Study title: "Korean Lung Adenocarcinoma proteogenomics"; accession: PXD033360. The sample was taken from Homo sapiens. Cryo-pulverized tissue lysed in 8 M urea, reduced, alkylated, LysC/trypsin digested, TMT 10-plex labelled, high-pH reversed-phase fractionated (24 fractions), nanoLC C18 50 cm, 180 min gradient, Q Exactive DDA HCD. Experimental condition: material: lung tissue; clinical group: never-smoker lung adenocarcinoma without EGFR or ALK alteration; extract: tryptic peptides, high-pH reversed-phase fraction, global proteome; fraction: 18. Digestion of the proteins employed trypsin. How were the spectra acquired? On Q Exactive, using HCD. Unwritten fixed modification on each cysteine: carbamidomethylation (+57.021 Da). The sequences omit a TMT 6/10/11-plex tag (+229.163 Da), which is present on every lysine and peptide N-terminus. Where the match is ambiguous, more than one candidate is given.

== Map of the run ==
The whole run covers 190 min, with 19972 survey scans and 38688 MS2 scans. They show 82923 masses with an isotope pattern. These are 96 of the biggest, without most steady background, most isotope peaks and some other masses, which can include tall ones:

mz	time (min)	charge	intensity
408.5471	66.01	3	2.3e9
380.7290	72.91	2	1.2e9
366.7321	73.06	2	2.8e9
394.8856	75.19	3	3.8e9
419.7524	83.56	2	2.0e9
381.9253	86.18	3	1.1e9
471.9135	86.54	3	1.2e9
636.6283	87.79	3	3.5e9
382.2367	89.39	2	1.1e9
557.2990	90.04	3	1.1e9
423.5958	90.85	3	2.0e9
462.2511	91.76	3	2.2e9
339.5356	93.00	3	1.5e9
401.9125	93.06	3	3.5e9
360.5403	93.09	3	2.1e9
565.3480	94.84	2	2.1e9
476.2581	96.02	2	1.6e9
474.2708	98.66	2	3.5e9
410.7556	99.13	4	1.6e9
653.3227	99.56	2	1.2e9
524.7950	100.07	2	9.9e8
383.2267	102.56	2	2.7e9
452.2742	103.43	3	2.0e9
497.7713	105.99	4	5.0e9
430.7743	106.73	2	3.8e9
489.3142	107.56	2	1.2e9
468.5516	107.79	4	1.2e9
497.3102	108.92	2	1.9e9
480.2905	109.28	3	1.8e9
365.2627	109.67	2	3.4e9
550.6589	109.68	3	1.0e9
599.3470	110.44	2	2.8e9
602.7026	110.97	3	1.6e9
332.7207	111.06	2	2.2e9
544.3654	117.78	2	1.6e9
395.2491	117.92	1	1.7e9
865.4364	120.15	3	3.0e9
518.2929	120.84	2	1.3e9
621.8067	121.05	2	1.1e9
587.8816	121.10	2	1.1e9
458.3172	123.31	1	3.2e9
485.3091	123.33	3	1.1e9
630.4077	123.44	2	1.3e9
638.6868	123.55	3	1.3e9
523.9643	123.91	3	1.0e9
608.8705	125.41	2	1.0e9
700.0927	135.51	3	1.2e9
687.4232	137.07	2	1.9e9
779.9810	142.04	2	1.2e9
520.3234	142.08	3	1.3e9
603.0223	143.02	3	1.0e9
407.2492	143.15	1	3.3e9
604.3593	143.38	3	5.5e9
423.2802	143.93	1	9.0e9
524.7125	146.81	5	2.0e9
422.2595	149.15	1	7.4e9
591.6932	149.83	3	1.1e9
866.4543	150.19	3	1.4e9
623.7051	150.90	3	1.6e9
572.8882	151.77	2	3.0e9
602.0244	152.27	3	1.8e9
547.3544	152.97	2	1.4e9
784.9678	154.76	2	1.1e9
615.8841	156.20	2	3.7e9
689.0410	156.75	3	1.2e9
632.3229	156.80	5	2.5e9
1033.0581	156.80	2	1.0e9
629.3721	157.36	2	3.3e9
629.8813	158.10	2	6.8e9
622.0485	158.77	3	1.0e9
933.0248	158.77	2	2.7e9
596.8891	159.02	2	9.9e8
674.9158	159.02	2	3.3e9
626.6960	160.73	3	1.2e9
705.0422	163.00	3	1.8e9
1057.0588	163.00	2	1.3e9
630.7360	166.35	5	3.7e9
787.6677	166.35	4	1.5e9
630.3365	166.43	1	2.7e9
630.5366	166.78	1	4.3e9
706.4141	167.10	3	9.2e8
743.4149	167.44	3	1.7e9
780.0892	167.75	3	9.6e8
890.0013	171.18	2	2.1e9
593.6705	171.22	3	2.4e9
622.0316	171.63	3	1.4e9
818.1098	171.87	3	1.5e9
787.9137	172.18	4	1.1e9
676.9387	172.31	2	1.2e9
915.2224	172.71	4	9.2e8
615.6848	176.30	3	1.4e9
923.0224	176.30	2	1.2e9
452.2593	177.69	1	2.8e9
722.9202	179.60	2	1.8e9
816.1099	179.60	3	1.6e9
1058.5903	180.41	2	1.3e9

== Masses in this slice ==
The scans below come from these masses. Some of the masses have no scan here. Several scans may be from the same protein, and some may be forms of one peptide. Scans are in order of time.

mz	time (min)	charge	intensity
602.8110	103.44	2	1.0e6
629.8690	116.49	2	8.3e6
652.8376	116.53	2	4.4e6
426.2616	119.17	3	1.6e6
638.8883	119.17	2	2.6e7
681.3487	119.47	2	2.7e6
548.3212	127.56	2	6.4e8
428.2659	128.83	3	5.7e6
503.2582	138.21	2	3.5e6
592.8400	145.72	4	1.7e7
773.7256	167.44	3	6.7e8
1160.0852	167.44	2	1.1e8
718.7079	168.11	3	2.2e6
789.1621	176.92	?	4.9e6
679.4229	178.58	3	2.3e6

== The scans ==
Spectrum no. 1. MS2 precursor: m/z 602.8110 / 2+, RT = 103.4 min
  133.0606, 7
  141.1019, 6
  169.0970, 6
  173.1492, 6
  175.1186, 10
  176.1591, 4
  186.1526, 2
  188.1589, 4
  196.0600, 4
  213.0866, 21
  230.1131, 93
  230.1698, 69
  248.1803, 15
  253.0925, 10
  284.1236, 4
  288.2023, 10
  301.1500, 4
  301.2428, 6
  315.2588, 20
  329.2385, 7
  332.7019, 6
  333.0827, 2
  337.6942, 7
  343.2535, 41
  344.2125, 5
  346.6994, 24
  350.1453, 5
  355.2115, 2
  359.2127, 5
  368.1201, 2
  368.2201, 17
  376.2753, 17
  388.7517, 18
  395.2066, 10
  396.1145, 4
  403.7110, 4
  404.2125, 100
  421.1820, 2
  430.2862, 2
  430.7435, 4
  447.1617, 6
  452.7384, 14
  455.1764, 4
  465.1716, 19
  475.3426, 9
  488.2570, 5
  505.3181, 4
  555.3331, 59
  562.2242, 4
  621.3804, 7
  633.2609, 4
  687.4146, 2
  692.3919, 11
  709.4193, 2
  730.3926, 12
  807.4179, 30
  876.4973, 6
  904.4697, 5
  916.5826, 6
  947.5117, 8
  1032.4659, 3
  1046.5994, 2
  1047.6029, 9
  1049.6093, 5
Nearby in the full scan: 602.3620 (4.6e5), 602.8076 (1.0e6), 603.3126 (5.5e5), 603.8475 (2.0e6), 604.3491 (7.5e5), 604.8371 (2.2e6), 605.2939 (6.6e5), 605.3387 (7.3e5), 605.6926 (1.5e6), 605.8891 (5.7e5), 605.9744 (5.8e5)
Explained peaks:
m/z 133.0606: y1
m/z 230.1131: y2
m/z 301.1500: y3
m/z 343.2535: b1
m/z 555.3331: b3
m/z 692.3919: b4
m/z 346.6994: b4++
m/z 807.4179: b5
m/z 404.2125: b5++
m/z 904.4697: b6
m/z 452.7384: b6++
m/z 488.2570: b7++
m/z 213.0866: y2-NH3
m/z 284.1236: y3-NH3
m/z 633.2609: y6-NH3
m/z 337.6942: b4-H2O++
m/z 395.2066: b5-H2O++
m/z 315.2588: a1
m/z 141.1019: internal PA-CO
m/z 169.0970: internal PA
m/z 253.0925: internal DH
m/z 350.1453: internal PDH
m/z 368.1201: internal DHD
m/z 421.1820: internal HDPA
m/z 465.1716: internal PDHD
m/z 562.2242: internal PDHDP
m/z 230.1698: cleaved tag
Matches:
* IPDHDPAPN [near certain, 99%]

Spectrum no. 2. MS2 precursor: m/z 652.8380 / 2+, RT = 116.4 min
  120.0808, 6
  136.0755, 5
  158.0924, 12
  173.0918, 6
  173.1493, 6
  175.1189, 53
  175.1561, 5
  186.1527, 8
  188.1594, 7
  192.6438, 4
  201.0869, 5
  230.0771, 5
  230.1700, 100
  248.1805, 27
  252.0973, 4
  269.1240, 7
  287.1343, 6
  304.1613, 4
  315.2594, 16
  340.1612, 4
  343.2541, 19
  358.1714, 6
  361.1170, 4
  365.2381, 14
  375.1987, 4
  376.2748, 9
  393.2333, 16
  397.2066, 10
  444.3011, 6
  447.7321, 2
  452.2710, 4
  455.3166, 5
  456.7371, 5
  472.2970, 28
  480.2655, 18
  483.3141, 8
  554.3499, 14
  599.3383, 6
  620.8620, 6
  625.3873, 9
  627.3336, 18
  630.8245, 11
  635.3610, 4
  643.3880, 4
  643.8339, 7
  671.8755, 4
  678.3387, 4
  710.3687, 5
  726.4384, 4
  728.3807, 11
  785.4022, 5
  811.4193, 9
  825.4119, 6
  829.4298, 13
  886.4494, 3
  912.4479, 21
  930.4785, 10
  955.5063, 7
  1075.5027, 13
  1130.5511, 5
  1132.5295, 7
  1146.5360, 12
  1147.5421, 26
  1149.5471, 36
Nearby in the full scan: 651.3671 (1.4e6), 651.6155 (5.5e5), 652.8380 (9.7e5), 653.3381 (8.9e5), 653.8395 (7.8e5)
Explained peaks:
m/z 175.1189: y1
m/z 304.1613: y2
m/z 375.1987: y3
m/z 678.3387: y6
m/z 825.4119: y7
m/z 912.4479: y8
m/z 393.2333: b1
m/z 480.2655: b2
m/z 627.3336: b3
m/z 728.3807: b4
m/z 829.4298: b5
m/z 930.4785: b6
m/z 1130.5511: b8
m/z 158.0924: y1-NH3
m/z 287.1343: y2-NH3
m/z 358.1714: y3-NH3
m/z 710.3687: b4-H2O
m/z 811.4193: b5-H2O
m/z 365.2381: a1
m/z 452.2710: a2
m/z 599.3383: a3
m/z 643.8339: p-H2O++
m/z 120.0808: imm F
m/z 136.0755: imm Y
m/z 230.1700: cleaved tag
Matches:
* YSFTTTAER [near certain, 99%]

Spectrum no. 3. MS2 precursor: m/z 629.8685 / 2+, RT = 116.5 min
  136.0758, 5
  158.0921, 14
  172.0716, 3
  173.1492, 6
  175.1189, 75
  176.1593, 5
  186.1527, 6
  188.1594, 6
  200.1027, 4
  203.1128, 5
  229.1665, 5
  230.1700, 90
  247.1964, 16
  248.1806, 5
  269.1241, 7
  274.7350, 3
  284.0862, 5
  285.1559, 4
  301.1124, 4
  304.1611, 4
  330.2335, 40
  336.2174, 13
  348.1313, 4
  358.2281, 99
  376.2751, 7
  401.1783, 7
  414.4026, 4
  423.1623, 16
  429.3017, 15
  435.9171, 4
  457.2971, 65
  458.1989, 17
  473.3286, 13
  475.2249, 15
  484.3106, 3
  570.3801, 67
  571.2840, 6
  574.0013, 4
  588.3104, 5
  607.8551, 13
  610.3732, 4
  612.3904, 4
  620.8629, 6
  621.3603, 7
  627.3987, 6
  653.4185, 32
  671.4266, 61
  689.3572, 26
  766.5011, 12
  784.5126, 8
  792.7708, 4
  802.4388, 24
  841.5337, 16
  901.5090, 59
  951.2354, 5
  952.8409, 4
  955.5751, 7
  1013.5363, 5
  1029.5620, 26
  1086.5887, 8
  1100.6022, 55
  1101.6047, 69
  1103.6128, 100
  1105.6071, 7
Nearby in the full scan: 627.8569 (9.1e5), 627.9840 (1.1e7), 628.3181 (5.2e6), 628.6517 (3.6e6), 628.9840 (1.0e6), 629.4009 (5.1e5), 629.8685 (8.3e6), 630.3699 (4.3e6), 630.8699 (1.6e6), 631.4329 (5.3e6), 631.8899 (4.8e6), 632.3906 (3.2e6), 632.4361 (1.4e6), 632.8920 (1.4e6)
Explained peaks:
m/z 175.1189: y1
m/z 304.1611: y2
m/z 475.2249: y4
m/z 588.3104: y5
m/z 689.3572: y6
m/z 802.4388: y7
m/z 901.5090: y8
m/z 358.2281: b1
m/z 457.2971: b2
m/z 570.3801: b3
m/z 671.4266: b4
m/z 784.5126: b5
m/z 841.5337: b6
m/z 955.5751: b7
m/z 158.0921: y1-NH3
m/z 401.1783: y3-NH3
m/z 458.1989: y4-NH3
m/z 571.2840: y5-NH3
m/z 653.4185: b4-H2O
m/z 766.5011: b5-H2O
m/z 330.2335: a1
m/z 429.3017: a2
m/z 620.8629: p-H2O++
m/z 621.3603: p-NH3++
m/z 172.0716: internal GN
m/z 285.1559: internal IGN
m/z 301.1124: internal GNE
m/z 230.1700: cleaved tag
Matches:
* QVITIGNER [near certain, 99%]

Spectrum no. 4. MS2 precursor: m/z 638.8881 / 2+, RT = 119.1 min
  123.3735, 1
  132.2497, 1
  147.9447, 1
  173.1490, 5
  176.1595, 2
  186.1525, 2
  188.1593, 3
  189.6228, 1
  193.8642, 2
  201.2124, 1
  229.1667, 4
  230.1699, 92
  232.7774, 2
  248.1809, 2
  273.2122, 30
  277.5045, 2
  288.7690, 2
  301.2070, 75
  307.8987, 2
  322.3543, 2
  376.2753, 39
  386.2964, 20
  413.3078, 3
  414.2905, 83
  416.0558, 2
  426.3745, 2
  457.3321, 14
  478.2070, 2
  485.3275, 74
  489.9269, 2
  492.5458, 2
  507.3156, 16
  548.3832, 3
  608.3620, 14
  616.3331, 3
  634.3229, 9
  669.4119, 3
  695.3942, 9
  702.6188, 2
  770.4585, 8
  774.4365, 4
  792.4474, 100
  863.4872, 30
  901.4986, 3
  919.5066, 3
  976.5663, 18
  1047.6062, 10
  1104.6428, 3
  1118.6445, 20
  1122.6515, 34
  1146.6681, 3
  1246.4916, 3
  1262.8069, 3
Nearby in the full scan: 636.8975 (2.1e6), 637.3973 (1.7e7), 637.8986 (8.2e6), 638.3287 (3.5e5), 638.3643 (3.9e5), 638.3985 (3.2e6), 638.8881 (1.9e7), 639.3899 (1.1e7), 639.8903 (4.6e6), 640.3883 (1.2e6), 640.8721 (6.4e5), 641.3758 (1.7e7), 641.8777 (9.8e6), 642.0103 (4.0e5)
Explained peaks:
m/z 376.2753: y1
m/z 507.3156: y2
m/z 608.3620: y3
m/z 695.3942: y4
m/z 792.4474: y5
m/z 863.4872: y6
m/z 976.5663: y7
m/z 301.2070: b1
m/z 414.2905: b2
m/z 485.3275: b3
m/z 669.4119: b5
m/z 770.4585: b6
m/z 901.4986: b7
m/z 774.4365: y5-H2O
m/z 273.2122: a1
m/z 386.2964: a2
m/z 457.3321: a3
m/z 230.1699: cleaved tag
Matches:
* ALAPSTMK [near certain, 99%]

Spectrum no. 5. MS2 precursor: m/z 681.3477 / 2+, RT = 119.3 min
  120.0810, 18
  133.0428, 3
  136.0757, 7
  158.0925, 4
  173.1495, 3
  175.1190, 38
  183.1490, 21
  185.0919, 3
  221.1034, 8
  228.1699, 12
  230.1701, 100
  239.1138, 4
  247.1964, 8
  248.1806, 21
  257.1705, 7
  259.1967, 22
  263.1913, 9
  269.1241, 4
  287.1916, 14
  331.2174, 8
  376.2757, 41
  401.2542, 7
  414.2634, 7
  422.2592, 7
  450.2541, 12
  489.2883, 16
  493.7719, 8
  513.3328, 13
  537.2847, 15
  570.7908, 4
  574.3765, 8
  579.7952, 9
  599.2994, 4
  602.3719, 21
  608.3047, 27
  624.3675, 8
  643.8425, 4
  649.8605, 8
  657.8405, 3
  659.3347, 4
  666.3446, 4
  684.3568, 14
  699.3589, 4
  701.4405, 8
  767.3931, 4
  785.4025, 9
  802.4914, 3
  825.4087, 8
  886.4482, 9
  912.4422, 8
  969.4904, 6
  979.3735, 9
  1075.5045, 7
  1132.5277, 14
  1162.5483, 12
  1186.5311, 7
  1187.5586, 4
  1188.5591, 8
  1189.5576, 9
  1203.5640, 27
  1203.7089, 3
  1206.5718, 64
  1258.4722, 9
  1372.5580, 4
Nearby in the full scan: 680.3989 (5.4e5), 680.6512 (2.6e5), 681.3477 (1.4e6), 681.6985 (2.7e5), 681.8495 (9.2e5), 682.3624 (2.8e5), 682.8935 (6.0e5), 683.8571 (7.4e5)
Compared with scan 2, the neutral mass is about 57.02 Da heavier. Recurring here: scan 2's y1, y7 and y8. Shifted by that mass: that scan's b1 to 450.2541 (b2 here), b2 to 537.2847 (b3 here), b3 to 684.3568 (b4 here), b4 to 785.4025 (b5 here), b5 to 886.4482 (b6 here).
Explained peaks:
m/z 175.1190: y1
m/z 825.4087: y7
m/z 912.4422: y8
m/z 1075.5045: y9
m/z 287.1916: b1
m/z 450.2541: b2
m/z 537.2847: b3
m/z 684.3568: b4
m/z 785.4025: b5
m/z 886.4482: b6
m/z 158.0925: y1-NH3
m/z 666.3446: b4-H2O
m/z 767.3931: b5-H2O
m/z 969.4904: b7-H2O
m/z 259.1967: a1
m/z 422.2592: a2
m/z 120.0810: imm F
m/z 136.0757: imm Y
m/z 230.1701: cleaved tag
Matches:
* GYSFTTTAER [near certain, 99%]

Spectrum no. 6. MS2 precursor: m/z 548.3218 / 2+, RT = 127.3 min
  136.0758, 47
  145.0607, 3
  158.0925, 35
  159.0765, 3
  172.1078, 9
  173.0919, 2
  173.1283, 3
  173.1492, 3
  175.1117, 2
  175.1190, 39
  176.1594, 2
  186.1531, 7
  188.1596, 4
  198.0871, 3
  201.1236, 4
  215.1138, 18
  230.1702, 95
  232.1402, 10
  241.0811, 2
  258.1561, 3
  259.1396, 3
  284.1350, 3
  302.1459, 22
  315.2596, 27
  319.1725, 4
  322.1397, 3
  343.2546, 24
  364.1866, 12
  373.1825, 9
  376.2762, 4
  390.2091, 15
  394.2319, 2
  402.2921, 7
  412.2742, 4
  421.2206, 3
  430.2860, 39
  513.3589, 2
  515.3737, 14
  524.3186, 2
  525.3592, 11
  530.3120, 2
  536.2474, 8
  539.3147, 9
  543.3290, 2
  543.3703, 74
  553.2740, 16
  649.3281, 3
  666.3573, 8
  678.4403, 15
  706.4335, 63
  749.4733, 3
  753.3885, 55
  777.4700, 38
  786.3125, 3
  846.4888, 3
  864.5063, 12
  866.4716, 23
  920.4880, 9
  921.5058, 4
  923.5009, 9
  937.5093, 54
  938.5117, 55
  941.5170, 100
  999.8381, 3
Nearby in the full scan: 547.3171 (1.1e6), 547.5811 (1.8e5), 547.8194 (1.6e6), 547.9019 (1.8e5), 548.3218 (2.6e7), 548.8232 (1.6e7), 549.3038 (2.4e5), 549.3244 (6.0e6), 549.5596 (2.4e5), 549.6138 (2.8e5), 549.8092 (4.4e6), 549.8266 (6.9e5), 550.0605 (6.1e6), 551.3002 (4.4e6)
Explained peaks:
m/z 175.1190: y1
m/z 232.1402: y2
m/z 319.1725: y3
m/z 390.2091: y4
m/z 553.2740: y5
m/z 666.3573: y6
m/z 753.3885: y7
m/z 343.2546: b1
m/z 430.2860: b2
m/z 543.3703: b3
m/z 706.4335: b4
m/z 777.4700: b5
m/z 864.5063: b6
m/z 158.0925: y1-NH3
m/z 215.1138: y2-NH3
m/z 302.1459: y3-NH3
m/z 373.1825: y4-NH3
m/z 536.2474: y5-NH3
m/z 649.3281: y6-NH3
m/z 412.2742: b2-H2O
m/z 525.3592: b3-H2O
m/z 846.4888: b6-H2O
m/z 315.2596: a1
m/z 402.2921: a2
m/z 515.3737: a3
m/z 678.4403: a4
m/z 749.4733: a5
m/z 539.3147: p-H2O++
m/z 145.0607: internal SG
m/z 159.0765: internal AS
m/z 173.1283: internal SL-CO
m/z 201.1236: internal SL
m/z 322.1397: internal YAS
m/z 364.1866: internal SLY
m/z 136.0758: imm Y
m/z 230.1702: cleaved tag
Matches:
* LSLYASGR [near certain, 99%]

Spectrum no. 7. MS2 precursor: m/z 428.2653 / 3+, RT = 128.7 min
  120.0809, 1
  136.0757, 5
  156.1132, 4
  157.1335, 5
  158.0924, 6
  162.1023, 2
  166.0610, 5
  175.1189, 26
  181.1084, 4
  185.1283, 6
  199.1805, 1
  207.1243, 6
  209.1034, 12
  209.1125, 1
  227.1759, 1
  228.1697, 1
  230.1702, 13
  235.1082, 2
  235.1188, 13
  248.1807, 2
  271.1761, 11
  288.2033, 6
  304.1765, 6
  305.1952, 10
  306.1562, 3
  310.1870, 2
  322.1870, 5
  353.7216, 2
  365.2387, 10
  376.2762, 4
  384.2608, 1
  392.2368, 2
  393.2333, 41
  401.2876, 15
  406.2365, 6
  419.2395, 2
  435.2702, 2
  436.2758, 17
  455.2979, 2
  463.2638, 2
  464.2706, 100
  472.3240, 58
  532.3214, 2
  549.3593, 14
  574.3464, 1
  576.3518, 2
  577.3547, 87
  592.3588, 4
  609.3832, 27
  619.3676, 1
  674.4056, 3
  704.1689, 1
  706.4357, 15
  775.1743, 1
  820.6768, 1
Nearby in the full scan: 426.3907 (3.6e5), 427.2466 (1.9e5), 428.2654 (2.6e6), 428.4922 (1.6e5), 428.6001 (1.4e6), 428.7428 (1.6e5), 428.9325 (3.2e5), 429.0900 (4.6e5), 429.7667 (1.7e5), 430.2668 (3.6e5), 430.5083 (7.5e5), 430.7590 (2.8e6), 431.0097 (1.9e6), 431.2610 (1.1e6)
Explained peaks:
m/z 175.1189: y1
m/z 288.2033: y2
m/z 401.2876: y3
m/z 472.3240: y4
m/z 609.3832: y5
m/z 305.1952: y5++
m/z 706.4357: y6
m/z 353.7216: y6++
m/z 393.2333: b1
m/z 464.2706: b2
m/z 577.3547: b3
m/z 674.4056: b4
m/z 406.2365: b5++
m/z 158.0924: y1-NH3
m/z 271.1761: y2-NH3
m/z 384.2608: y3-NH3
m/z 455.2979: y4-NH3
m/z 592.3588: y5-NH3
m/z 365.2387: a1
m/z 436.2758: a2
m/z 549.3593: a3
m/z 157.1335: internal AL-CO
m/z 181.1084: internal HA-CO
m/z 185.1283: internal AL
m/z 199.1805: internal IL-CO
m/z 207.1243: internal PH-CO
m/z 209.1034: internal HA
m/z 227.1759: internal IL
m/z 235.1188: internal PH
m/z 306.1562: internal PHA
m/z 322.1870: internal HAI
m/z 419.2395: internal ALPH
m/z 435.2702: internal HAIL
m/z 532.3214: internal PHAIL
m/z 136.0757: imm Y
m/z 230.1702: cleaved tag
Matches:
* YALPHAILR [near certain, 99%]

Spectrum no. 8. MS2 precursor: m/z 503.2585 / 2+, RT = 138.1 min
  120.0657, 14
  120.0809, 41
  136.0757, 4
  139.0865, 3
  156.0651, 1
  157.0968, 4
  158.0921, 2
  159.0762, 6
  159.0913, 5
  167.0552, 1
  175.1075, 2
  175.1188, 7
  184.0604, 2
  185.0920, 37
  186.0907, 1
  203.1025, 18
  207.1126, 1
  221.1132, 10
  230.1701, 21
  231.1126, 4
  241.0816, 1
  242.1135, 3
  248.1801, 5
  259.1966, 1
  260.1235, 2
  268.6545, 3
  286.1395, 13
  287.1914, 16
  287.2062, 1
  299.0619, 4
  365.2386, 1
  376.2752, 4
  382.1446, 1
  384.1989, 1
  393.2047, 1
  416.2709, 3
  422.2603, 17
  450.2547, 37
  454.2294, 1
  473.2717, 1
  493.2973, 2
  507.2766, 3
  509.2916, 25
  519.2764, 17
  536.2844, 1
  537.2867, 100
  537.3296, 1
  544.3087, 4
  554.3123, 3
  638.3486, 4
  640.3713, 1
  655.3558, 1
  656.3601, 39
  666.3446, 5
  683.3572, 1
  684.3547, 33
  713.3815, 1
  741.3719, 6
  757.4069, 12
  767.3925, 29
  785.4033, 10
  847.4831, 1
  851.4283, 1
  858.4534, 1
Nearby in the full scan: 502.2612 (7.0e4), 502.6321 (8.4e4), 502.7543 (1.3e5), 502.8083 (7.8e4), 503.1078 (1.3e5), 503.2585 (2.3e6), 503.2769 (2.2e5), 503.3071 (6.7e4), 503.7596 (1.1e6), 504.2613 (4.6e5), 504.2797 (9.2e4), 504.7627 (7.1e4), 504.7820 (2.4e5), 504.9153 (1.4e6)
Against scan 5, the neutral mass is about 356.18 Da lighter. Recurring here: that scan's b1, b2, b3, b4 and b5.
Explained peaks:
m/z 120.0657: y1
m/z 221.1132: y2
m/z 287.1914: b1
m/z 450.2547: b2
m/z 537.2867: b3
m/z 684.3547: b4
m/z 785.4033: b5
m/z 203.1025: y2-H2O
m/z 519.2764: b3-H2O
m/z 666.3446: b4-H2O
m/z 767.3925: b5-H2O
m/z 259.1966: a1
m/z 422.2603: a2
m/z 509.2916: a3
m/z 656.3601: a4
m/z 757.4069: a5
m/z 120.0809: imm F
m/z 136.0757: imm Y
m/z 230.1701: cleaved tag
Matches:
* GYSFTTT [near certain, 99%]

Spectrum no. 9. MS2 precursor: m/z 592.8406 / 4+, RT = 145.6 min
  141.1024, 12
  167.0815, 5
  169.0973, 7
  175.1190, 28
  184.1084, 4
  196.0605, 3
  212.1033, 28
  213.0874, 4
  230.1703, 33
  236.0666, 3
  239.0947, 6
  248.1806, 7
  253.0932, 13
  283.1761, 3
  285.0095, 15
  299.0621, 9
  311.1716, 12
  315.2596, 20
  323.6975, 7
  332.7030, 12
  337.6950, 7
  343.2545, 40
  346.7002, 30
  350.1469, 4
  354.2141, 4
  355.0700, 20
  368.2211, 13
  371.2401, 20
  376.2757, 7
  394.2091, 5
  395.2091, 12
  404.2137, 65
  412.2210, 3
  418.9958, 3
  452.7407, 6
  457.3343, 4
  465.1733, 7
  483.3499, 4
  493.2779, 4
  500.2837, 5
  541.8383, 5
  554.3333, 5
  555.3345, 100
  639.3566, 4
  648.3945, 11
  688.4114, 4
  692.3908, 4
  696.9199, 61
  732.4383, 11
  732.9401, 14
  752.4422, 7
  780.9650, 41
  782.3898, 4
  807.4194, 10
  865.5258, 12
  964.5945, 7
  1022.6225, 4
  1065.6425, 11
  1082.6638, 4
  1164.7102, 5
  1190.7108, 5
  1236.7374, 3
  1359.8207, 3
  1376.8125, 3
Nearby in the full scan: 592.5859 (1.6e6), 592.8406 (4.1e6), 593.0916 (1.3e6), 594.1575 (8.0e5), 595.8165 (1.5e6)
Explained peaks:
m/z 175.1190: y1
m/z 371.2401: y3
m/z 500.2837: y4
m/z 1082.6638: y9
m/z 541.8383: y9++
m/z 648.3945: y11++
m/z 696.9199: y12++
m/z 732.4383: y13++
m/z 780.9650: y14++
m/z 343.2545: b1
m/z 555.3345: b3
m/z 692.3908: b4
m/z 346.7002: b4++
m/z 807.4194: b5
m/z 404.2137: b5++
m/z 452.7407: b6++
m/z 354.2141: y3-NH3
m/z 639.3566: y5-NH3
m/z 752.4422: y6-NH3
m/z 865.5258: y7-NH3
m/z 964.5945: y8-NH3
m/z 1065.6425: y9-NH3
m/z 1164.7102: y10-NH3
m/z 688.4114: y12-NH3++
m/z 337.6950: b4-H2O++
m/z 395.2091: b5-H2O++
m/z 315.2596: a1
m/z 141.1024: internal PA-CO
m/z 169.0973: internal PA
m/z 184.1084: internal PN-CO
m/z 212.1033: internal PN
m/z 213.0874: internal PD
m/z 253.0932: internal DH
m/z 311.1716: internal PNV
m/z 350.1469: internal PDH
m/z 412.2210: internal PNVT
m/z 465.1733: internal PDHD
m/z 230.1703: cleaved tag
m/z 732.9401: y13++ 13C
Matches:
* IPDHDPAPNVTVLLREPVR as its M+1 isotope [near certain, 99%]

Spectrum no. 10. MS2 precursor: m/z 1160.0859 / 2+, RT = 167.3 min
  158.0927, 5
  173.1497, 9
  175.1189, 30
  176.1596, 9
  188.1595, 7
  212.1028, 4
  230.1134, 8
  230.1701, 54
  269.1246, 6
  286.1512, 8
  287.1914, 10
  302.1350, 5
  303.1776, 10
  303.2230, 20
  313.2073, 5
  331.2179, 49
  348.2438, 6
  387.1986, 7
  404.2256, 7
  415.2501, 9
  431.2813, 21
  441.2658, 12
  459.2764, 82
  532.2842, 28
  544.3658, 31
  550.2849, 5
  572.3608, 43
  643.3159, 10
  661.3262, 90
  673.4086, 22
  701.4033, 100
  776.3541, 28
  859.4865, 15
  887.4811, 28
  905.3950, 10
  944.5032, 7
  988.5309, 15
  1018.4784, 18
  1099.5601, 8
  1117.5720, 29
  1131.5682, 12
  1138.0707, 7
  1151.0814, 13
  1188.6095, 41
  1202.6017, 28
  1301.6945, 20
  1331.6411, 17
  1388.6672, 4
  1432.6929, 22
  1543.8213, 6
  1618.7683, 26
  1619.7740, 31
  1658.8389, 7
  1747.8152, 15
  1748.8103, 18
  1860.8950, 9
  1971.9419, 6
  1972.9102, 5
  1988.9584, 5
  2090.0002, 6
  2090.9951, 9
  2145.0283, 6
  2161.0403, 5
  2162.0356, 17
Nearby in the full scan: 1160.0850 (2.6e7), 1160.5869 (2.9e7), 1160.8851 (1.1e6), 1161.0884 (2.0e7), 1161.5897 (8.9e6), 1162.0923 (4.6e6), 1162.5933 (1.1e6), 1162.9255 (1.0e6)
Explained peaks:
m/z 175.1189: y1
m/z 303.1776: y2
m/z 404.2256: y3
m/z 532.2842: y4
m/z 661.3262: y5
m/z 776.3541: y6
m/z 905.3950: y7
m/z 1018.4784: y8
m/z 1131.5682: y9
m/z 1202.6017: y10
m/z 1331.6411: y11
m/z 1432.6929: y12
m/z 1618.7683: y13
m/z 1747.8152: y14
m/z 1860.8950: y15
m/z 1988.9584: y16
m/z 331.2179: b1
m/z 459.2764: b2
m/z 572.3608: b3
m/z 701.4033: b4
m/z 887.4811: b5
m/z 988.5309: b6
m/z 1117.5720: b7
m/z 1188.6095: b8
m/z 1301.6945: b9
m/z 1543.8213: b11
m/z 1658.8389: b12
m/z 158.0927: y1-NH3
m/z 286.1512: y2-NH3
m/z 387.1986: y3-NH3
m/z 643.3159: y5-H2O
m/z 1971.9419: y16-NH3
m/z 441.2658: b2-H2O
m/z 1099.5601: b7-H2O
m/z 303.2230: a1
m/z 431.2813: a2
m/z 544.3658: a3
m/z 673.4086: a4
m/z 859.4865: a5
m/z 1151.0814: p-H2O++
m/z 212.1028: internal QT-H2O
m/z 230.1134: internal QT
m/z 302.1350: internal TEA
m/z 230.1701: cleaved tag
m/z 1619.7740: y13 13C
m/z 1748.8103: y14 13C
Matches:
* TQLEWTEAILEDEQTQR [near certain, 99%]

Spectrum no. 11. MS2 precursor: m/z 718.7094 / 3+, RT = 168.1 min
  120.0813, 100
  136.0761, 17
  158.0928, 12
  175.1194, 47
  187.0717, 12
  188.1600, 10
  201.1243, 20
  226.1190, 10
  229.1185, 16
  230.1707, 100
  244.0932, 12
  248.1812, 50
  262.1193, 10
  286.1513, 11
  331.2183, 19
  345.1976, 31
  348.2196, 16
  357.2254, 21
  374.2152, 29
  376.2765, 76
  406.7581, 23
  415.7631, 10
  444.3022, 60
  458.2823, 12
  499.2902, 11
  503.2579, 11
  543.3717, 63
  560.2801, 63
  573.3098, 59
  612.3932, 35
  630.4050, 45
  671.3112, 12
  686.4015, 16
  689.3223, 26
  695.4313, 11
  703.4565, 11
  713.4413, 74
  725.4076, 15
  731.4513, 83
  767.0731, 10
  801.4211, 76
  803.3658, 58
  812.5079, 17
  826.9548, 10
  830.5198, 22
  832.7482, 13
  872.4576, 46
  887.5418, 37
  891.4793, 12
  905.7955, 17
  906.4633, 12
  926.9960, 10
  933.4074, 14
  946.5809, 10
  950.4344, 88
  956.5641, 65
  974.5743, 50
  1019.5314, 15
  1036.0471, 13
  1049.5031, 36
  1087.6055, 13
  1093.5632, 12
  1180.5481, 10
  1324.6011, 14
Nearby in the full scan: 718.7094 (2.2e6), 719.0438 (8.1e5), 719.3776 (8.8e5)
Explained peaks:
m/z 175.1194: y1
m/z 374.2152: y3
m/z 503.2579: y4
m/z 560.2801: y5
m/z 689.3223: y6
m/z 803.3658: y7
m/z 950.4344: y8
m/z 1049.5031: y9
m/z 1180.5481: y10
m/z 1324.6011: y12
m/z 331.2183: b1
m/z 444.3022: b2
m/z 543.3717: b3
m/z 630.4050: b4
m/z 731.4513: b5
m/z 830.5198: b6
m/z 887.5418: b7
m/z 974.5743: b8
m/z 158.0928: y1-NH3
m/z 286.1513: y2-NH3
m/z 671.3112: y6-H2O
m/z 933.4074: y8-NH3
m/z 612.3932: b4-H2O
m/z 713.4413: b5-H2O
m/z 812.5079: b6-H2O
m/z 956.5641: b8-H2O
m/z 1087.6055: b9-H2O
m/z 703.4565: a5
m/z 946.5809: a8
m/z 187.0717: internal EG
m/z 201.1243: internal TV
m/z 244.0932: internal NE
m/z 262.1193: internal FN
m/z 120.0813: imm F
m/z 230.1707: cleaved tag
Matches:
* TLVSTVGSMVFNEGEAQR [near certain, 99%]

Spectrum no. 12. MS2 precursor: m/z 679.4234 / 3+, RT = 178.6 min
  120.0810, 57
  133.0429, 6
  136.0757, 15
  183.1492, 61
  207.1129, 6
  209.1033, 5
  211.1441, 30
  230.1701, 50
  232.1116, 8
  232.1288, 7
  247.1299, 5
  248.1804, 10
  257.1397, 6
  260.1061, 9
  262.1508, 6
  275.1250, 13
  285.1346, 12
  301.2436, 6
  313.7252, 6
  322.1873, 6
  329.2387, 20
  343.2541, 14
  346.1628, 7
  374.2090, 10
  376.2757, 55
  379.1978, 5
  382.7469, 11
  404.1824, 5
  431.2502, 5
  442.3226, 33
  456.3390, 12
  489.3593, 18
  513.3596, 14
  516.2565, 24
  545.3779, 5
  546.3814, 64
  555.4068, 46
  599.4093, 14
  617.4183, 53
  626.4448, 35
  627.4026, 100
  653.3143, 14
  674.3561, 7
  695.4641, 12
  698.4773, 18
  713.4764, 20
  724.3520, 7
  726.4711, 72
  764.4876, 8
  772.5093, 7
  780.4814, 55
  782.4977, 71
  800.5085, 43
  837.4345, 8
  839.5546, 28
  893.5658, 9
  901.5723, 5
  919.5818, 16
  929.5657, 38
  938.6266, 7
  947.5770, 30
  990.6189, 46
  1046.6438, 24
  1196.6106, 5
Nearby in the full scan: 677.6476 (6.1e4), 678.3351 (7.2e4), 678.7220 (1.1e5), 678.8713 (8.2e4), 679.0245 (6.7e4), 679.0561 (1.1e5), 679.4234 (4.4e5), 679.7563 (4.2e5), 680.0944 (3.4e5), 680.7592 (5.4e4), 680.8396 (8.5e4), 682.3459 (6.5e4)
Explained peaks:
m/z 376.2757: y1
m/z 489.3593: y2
m/z 546.3814: y3
m/z 617.4183: y4
m/z 780.4814: y5
m/z 893.5658: y6
m/z 990.6189: y7
m/z 329.2387: b1
m/z 442.3226: b2
m/z 555.4068: b3
m/z 626.4448: b4
m/z 713.4764: b5
m/z 800.5085: b6
m/z 947.5770: b7
m/z 1046.6438: b8
m/z 599.4093: y4-H2O
m/z 695.4641: b5-H2O
m/z 782.4977: b6-H2O
m/z 929.5657: b7-H2O
m/z 301.2436: a1
m/z 772.5093: a6
m/z 919.5818: a7
m/z 183.1492: internal PI-CO
m/z 211.1441: internal PI
m/z 374.2090: internal PIY
m/z 120.0810: imm F
m/z 136.0757: imm Y
m/z 230.1701: cleaved tag
Matches:
* VLLASSFVPIYAGLK [near certain, 99%]

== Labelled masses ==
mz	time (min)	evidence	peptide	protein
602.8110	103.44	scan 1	IPDHDPAPN	RRBP1
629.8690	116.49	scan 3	QVITIGNER	ACTB (or a close relative)
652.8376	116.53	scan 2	YSFTTTAER	ACTB (or a close relative)
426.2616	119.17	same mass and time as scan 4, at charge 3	ALAPSTMK	ACTB (or a close relative)
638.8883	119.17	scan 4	ALAPSTMK	ACTB (or a close relative)
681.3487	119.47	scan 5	GYSFTTTAER	ACTB (or a close relative)
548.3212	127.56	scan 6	LSLYASGR	ACTB (or a close relative)
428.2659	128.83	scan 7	YALPHAILR	ACTB (or a close relative)
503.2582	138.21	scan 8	GYSFTTT	ACTB (or a close relative)
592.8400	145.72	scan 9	IPDHDPAPNVTVLLREPVR as its M+1 isotope	RRBP1
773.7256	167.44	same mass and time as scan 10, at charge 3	TQLEWTEAILEDEQTQR	RRBP1
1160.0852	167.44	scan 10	TQLEWTEAILEDEQTQR	RRBP1
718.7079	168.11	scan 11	TLVSTVGSMVFNEGEAQR	RRBP1
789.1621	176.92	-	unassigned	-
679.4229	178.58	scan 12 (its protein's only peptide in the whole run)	VLLASSFVPIYAGLK	PNPLA4 (rests on one peptide)

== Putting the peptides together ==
- Scans 1, 9, 10 and 11: 4 peptides of Ribosome-binding protein 1 (RRBP1, Q9P2E9). These scans cover residues 83-101, 652-669 and 1292-1308 of its 1410 residues.
- Scans 2, 3, 4, 5, 6, 7 and 8: 7 peptides of Actin, cytoplasmic 1 (ACTB, P60709). These scans cover residues 140-147, 169-177, 197-206, 246-254 and 319-326 of its 375 residues. Each could also come from a close relative.